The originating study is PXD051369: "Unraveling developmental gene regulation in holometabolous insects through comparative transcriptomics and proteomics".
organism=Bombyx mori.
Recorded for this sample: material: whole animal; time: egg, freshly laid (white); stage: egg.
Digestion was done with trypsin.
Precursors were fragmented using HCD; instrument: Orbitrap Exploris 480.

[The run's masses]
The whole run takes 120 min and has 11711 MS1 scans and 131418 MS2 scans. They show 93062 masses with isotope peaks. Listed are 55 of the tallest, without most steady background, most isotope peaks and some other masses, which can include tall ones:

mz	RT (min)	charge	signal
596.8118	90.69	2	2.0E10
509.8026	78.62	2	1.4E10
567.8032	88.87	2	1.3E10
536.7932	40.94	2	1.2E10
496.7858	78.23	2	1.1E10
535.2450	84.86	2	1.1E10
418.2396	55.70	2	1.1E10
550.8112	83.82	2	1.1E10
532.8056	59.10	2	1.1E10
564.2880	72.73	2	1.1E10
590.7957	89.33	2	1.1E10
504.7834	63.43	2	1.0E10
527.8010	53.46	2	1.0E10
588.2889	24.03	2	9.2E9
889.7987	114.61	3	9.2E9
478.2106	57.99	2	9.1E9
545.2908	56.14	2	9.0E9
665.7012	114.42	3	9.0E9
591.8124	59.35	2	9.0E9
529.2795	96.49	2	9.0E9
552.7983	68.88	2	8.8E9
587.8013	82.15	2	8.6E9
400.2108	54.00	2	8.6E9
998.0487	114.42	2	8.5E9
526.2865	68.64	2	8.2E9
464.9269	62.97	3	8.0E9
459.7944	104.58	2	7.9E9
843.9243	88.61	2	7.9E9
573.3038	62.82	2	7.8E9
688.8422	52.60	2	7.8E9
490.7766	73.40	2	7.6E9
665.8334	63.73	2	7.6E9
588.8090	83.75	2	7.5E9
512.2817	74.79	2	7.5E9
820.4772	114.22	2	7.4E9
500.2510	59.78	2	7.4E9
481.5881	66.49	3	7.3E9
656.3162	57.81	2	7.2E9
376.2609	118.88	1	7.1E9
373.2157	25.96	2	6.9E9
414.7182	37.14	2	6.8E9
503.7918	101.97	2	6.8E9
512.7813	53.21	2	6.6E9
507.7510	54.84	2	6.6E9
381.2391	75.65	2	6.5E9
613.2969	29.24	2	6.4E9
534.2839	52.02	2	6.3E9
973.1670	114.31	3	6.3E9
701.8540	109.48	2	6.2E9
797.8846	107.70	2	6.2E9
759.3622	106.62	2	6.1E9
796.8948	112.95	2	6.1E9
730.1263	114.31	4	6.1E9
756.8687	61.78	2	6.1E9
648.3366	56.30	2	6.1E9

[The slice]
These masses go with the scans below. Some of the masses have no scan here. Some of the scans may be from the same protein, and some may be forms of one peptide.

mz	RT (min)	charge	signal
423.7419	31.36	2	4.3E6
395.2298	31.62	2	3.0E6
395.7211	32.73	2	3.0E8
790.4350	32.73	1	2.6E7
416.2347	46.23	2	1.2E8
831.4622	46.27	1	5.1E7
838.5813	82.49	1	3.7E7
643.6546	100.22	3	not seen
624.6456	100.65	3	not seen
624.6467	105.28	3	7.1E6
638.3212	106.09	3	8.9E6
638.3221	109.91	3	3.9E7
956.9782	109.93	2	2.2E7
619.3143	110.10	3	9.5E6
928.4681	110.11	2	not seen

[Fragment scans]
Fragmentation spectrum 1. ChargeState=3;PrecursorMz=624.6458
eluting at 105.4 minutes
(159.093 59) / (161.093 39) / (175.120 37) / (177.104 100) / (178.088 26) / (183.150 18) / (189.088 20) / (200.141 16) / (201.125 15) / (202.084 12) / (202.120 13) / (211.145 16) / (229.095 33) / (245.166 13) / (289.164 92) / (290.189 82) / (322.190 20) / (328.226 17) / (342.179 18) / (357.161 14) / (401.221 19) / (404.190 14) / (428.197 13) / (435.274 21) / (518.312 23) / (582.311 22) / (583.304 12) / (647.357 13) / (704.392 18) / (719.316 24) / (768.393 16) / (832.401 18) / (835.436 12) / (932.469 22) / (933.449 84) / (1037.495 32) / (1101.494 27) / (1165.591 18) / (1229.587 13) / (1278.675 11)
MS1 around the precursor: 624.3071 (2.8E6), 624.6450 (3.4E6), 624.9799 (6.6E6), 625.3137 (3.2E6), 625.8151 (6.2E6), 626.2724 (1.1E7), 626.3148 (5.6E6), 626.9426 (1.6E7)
Proposed peptide: TSNNIIKSDMWM[Oxidation]IFR (confidence 99%)
Annotated peaks: y1 (175.120), y2 (322.190), y3 (435.274), y4 (582.311), y5 (768.393), y8 (1101.494), y9 (1229.587), b2 (189.088), y4-CH4SO (518.312), y5-CH4SO (704.392), y6-CH4SO (835.436), y8-CH4SO (1037.495), y9-CH4SO (1165.591), y10-CH4SO (1278.675), a2 (161.093), internal-NNI (342.179), imm. W (159.093)

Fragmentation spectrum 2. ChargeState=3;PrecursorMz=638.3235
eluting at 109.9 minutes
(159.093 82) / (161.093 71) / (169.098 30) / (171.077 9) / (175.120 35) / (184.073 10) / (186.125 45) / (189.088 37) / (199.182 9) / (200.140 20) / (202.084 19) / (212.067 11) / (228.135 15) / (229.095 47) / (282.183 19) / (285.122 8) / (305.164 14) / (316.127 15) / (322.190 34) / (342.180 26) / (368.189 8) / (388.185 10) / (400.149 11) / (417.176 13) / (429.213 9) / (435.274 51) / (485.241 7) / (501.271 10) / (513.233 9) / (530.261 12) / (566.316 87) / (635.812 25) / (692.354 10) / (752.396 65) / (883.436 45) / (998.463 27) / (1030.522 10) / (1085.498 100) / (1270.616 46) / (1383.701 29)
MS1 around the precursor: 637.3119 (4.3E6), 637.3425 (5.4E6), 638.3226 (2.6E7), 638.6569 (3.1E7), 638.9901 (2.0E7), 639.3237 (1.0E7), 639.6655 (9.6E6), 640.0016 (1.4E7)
Relative to scan 1, this peptide measures about 41.03 Da heavier. Shared peaks include scan 1's b2, y1, y2 and y3. Shifted by that mass: scan 1's y9 to 1270.616.
Proposed peptide: TSNNIIK[Carbamidomethyl]SDMWMIFR (confidence 90%)
Annotated peaks: y1 (175.120), y2 (322.190), y3 (435.274), y4 (566.316), y5 (752.396), y6 (883.436), y7 (998.463), y8 (1085.498), y9 (1270.616), y9^2+ (635.812), y10 (1383.701), y10^2+ (692.354), b2 (189.088), b4 (417.176), b5 (530.261), b9 (1030.522), y2-NH3 (305.164), y5-NH3^2+ (368.189), b2-H2O (171.077), b3-H2O (285.122), b4-NH3 (400.149), b5-NH3 (513.233), a2 (161.093), internal-SN-H2O (184.073), internal-NI-CO (200.140), internal-SN (202.084), internal-NI (228.135), internal-NN (229.095), internal-SNN (316.127), internal-NNI (342.180), internal-K[Carbamidomethyl]SD (388.185), internal-SNNI (429.213), internal-IK[Carbamidomethyl]SD (501.271), imm. W (159.093)

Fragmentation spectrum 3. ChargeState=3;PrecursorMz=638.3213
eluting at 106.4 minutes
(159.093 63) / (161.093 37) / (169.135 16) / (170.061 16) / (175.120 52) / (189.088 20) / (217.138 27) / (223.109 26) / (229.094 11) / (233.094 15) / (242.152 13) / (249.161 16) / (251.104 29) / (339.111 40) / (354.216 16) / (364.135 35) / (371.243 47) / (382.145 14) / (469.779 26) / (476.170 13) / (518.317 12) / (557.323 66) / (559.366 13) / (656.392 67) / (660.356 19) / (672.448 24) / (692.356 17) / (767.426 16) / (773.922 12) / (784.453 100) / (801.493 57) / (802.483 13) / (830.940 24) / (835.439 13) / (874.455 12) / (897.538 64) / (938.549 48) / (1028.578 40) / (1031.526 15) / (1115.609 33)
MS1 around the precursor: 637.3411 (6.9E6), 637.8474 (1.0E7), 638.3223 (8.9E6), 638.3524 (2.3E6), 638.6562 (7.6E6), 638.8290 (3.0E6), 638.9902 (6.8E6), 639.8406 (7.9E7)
Proposed peptide: no reliable match

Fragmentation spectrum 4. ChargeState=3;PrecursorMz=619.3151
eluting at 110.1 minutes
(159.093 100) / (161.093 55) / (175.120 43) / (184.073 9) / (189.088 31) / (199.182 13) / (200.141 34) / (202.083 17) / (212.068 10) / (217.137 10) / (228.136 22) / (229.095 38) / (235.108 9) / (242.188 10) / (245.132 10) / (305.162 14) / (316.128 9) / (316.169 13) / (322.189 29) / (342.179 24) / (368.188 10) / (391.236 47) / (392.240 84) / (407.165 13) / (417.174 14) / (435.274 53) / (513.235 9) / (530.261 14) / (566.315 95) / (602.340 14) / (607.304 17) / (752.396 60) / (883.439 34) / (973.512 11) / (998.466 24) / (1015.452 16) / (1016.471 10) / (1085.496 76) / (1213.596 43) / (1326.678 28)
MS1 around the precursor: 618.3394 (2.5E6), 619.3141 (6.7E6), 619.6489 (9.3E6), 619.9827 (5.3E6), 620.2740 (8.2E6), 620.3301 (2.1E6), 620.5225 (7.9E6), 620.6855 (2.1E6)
Relative to scan 2, the neutral mass is about 57.03 Da lighter. The peaks in common include that scan's y1, y2, y3, y4, y5, y6, y7 and y8. Moved by the same mass, divided by the ion's charge: scan 2's y9 to 1213.596, y9^2+ to 607.304, y10 to 1326.678.
Proposed peptide: TSNNIIKSDMWMIFR (confidence 99%)
Annotated peaks: y1 (175.120), y2 (322.189), y3 (435.274), y4 (566.315), y5 (752.396), y6 (883.439), y7 (998.466), y8 (1085.496), y9 (1213.596), y9^2+ (607.304), y10 (1326.678), b2 (189.088), b4 (417.174), b5 (530.261), y2-NH3 (305.162), y5-NH3^2+ (368.188), b5-NH3 (513.235), a2 (161.093), internal-SN-H2O (184.073), internal-NI-CO (200.141), internal-SN (202.083), internal-MI-CO (217.137), internal-NI (228.136), internal-NN (229.095), internal-IK (242.188), internal-MI (245.132), internal-SNN (316.128), internal-NNI (342.179), imm. W (159.093)

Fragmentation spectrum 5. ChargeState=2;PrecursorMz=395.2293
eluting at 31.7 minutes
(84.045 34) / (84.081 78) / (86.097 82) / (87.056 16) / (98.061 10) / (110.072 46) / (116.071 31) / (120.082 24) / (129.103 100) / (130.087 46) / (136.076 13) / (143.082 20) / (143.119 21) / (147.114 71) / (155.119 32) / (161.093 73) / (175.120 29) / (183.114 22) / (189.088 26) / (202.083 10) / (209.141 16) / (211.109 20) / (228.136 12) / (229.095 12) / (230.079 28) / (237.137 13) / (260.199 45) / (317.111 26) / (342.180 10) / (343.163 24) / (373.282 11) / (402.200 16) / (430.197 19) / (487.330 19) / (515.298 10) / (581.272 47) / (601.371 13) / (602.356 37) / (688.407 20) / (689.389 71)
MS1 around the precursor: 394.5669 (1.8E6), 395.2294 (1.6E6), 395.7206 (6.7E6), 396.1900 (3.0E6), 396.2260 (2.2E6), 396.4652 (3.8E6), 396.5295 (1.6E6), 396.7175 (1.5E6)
Compared with scan 4, this peptide measures about 1066.48 Da lighter. Shared peaks include that scan's b2. Shifted by that mass: scan 4's y9 to 147.114 (y1 here), y10 to 260.199 (y2 here).
Proposed peptide: TSNNIIK (confidence 99%)
Annotated peaks: y1 (147.114), y2 (260.199), y3 (373.282), y4 (487.330), y5 (601.371), y6 (688.407), b2 (189.088), y1-H2O (129.103), y1-NH3 (130.087), a2 (161.093), internal-NNI (342.180), imm. K-NH3 (84.081), imm. L/I (86.097), imm. N (87.056)

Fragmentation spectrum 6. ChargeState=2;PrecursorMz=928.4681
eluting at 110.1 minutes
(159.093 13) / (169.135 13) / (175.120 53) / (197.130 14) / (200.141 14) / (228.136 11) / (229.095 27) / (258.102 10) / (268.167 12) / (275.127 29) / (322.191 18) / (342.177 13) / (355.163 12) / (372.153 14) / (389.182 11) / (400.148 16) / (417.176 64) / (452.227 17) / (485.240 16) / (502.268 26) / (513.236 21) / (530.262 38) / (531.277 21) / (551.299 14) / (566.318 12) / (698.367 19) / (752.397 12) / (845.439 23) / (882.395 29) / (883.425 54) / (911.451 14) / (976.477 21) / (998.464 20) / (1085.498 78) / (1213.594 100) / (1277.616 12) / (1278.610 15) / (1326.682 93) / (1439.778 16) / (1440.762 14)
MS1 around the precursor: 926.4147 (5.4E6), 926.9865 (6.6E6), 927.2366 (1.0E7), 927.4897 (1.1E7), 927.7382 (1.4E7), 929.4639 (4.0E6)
Same neutral mass as scan 4, at another charge and at about the same time. Recurring here: scan 4's y1, y2, y4, y5, y7, y8, y9 and y10.
Proposed peptide: TSNNIIKSDMWMIFR (confidence 99%)
Annotated peaks: y1 (175.120), y2 (322.191), y4 (566.318), y5 (752.397), y7 (998.464), y8 (1085.498), y9 (1213.594), y10 (1326.682), y11 (1439.778), b4 (417.176), b5 (530.262), b4-NH3 (400.148), b5-NH3 (513.236), a4 (389.182), a5 (502.268), internal-NI-CO (200.141), internal-NI (228.136), internal-NN (229.095), internal-NNI (342.177), imm. W (159.093)

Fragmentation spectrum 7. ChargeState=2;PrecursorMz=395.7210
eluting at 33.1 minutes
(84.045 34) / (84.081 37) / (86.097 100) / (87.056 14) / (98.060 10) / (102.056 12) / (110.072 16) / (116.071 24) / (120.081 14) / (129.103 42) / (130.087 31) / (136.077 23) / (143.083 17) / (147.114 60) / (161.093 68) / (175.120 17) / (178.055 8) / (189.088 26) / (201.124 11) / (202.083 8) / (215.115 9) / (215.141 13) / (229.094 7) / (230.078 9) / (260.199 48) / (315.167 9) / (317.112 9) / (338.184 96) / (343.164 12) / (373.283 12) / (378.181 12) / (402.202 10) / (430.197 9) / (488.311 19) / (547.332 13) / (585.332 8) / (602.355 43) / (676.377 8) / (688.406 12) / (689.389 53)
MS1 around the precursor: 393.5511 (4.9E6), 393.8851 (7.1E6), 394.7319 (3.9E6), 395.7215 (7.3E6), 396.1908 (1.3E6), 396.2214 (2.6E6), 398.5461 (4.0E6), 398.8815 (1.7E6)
Against scan 5, this peptide measures about 0.98 Da heavier. Recurring here: scan 5's b2, y1, y2 and y3. Shifted by that mass: scan 5's y4 to 488.311, y5 to 602.355, y6 to 689.389.
Proposed peptide: TSNN[Deamidated]IIK (confidence 95%)
Annotated peaks: y1 (147.114), y2 (260.199), y3 (373.283), y4 (488.311), y5 (602.355), y6 (689.389), b2 (189.088), y1-H2O (129.103), y1-NH3 (130.087), y5-NH3 (585.332), a2 (161.093), internal-SN (202.083), internal-NN[Deamidated] (230.078), internal-SNN[Deamidated] (317.112), internal-NN[Deamidated]I (343.164), internal-SNN[Deamidated]I (430.197), imm. K-NH3 (84.081), imm. L/I (86.097), imm. N (87.056)

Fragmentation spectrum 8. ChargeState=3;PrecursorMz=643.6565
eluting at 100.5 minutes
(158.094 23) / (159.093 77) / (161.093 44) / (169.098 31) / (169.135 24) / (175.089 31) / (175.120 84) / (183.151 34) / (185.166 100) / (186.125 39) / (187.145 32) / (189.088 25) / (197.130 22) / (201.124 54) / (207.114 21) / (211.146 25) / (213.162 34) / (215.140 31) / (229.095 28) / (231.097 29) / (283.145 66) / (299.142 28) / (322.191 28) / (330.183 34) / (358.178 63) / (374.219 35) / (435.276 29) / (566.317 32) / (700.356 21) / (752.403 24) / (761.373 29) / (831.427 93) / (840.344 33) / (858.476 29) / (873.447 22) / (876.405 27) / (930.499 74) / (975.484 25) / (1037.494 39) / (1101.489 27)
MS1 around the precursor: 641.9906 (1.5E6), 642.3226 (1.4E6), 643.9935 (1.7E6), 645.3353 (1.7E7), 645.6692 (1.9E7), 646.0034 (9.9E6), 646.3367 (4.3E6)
Against scan 1, the neutral mass is about 57.03 Da heavier. Shared peaks include that scan's b2, y1, y2, y3 and y8.
Proposed peptide: TSNNIIK[Carbamidomethyl]SDM[Oxidation]WMIFR (confidence 70%)
Annotated peaks: y1 (175.120), y2 (322.191), y3 (435.276), y4 (566.317), y5 (752.403), y8 (1101.489), y10^2+ (700.356), b2 (189.088), y1-NH3 (158.094), y8-CH4SO (1037.494), a2 (161.093), imm. W (159.093)

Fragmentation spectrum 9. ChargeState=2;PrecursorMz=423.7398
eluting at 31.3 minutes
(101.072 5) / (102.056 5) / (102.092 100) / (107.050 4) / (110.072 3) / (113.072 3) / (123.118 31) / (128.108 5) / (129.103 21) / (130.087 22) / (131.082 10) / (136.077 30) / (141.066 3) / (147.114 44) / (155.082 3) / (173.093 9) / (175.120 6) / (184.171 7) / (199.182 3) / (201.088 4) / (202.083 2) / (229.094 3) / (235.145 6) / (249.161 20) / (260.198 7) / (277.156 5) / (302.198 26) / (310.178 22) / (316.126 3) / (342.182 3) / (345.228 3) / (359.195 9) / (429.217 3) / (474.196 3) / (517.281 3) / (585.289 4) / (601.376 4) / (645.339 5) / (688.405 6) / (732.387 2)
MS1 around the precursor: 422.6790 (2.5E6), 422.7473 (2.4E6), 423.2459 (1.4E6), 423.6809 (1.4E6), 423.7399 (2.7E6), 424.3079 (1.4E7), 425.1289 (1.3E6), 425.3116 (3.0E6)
Relative to scan 5, the neutral mass is about 57.02 Da heavier. The peaks in common include scan 5's y1, y2, y5 and y6.
Proposed peptide: [Carbamidomethyl]-TSNNIIK (confidence 90%)
Annotated peaks: y1 (147.114), y2 (260.198), y5 (601.376), y6 (688.405), b4 (474.196), y1-H2O (129.103), y1-NH3 (130.087), a1 (131.082), internal-SNN (316.126), internal-NNI (342.182)

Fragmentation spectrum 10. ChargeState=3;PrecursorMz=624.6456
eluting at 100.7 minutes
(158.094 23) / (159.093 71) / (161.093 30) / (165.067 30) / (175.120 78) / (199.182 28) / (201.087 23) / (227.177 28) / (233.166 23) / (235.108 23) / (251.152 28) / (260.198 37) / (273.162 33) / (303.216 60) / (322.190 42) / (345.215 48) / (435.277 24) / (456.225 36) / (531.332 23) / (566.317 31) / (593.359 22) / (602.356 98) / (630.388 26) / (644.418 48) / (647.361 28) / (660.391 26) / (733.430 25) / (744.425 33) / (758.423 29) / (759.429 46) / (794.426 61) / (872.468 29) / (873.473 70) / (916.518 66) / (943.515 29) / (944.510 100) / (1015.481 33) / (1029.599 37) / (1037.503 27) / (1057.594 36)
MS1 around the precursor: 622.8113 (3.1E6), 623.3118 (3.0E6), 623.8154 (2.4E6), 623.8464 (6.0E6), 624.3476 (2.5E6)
Same precursor as scan 1, but 5 min earlier. A modification may sit on another residue here, which would move the fragments between the two sites. Recurring here: that scan's y1, y2 and y3.
Proposed peptide: TSNNIIKSDM[Oxidation]WMIFR (confidence 85%)
Annotated peaks: y1 (175.120), y2 (322.190), y3 (435.277), y4 (566.317), y1-NH3 (158.094), a2 (161.093), imm. W (159.093)

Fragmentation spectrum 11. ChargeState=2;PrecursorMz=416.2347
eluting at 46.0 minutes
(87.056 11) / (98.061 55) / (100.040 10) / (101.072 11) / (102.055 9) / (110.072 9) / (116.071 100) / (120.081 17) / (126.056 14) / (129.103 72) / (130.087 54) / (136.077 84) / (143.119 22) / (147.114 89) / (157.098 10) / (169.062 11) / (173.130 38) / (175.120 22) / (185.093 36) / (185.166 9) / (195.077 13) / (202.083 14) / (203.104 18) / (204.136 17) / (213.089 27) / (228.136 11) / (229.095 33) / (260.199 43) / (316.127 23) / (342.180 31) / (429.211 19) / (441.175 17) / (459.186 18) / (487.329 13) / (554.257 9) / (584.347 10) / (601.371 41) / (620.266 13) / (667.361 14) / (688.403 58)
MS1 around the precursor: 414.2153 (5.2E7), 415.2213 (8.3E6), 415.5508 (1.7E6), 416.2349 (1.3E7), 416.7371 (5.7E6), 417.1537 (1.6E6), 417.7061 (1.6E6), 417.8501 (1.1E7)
Relative to scan 9, this peptide measures about 15.01 Da lighter. The peaks in common include scan 9's y1, y2, y5 and y6. Shifted by that mass: scan 9's b4 to 459.186.
Proposed peptide: [Acetyl]-TSNNIIK (confidence 85%)
Annotated peaks: y1 (147.114), y2 (260.199), y4 (487.329), y5 (601.371), y6 (688.403), b4 (459.186), y1-H2O (129.103), y1-NH3 (130.087), y5-NH3 (584.347), b2-H2O (213.089), b4-H2O (441.175), b5-H2O (554.257), a1 (116.071), a2 (203.104), internal-SN (202.083), internal-NI (228.136), internal-NN (229.095), internal-SNN (316.127), internal-NNI (342.180), internal-SNNI (429.211), imm. N (87.056)

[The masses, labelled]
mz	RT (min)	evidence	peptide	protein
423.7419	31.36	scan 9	[Carbamidomethyl]-TSNNIIK	VG
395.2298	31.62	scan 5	TSNNIIK	VG
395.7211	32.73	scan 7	TSNN[Deamidated]IIK	VG
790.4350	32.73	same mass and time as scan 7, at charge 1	TSNN[Deamidated]IIK	VG
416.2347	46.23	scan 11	[Acetyl]-TSNNIIK	VG
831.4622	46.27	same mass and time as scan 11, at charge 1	[Acetyl]-TSNNIIK	VG
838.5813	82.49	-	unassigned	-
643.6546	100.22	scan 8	TSNNIIK[Carbamidomethyl]SDM[Oxidation]WMIFR (uncertain)	VG, if the peptide is right
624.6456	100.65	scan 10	TSNNIIKSDM[Oxidation]WMIFR	VG
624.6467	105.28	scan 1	TSNNIIKSDMWM[Oxidation]IFR	VG
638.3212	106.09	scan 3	unassigned	-
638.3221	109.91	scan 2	TSNNIIK[Carbamidomethyl]SDMWMIFR	VG
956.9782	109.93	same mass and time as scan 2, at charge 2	TSNNIIK[Carbamidomethyl]SDMWMIFR	VG
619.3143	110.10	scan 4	TSNNIIKSDMWMIFR	VG
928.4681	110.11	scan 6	TSNNIIKSDMWMIFR	VG

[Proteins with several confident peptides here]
- Scans 1, 2, 4, 5, 6, 7, 9, 10 and 11: 2 peptides of Vitellogenin (VG, Q27309). These scans cover residues 488-502 of its 1782 residues. Scan 8 may belong here too.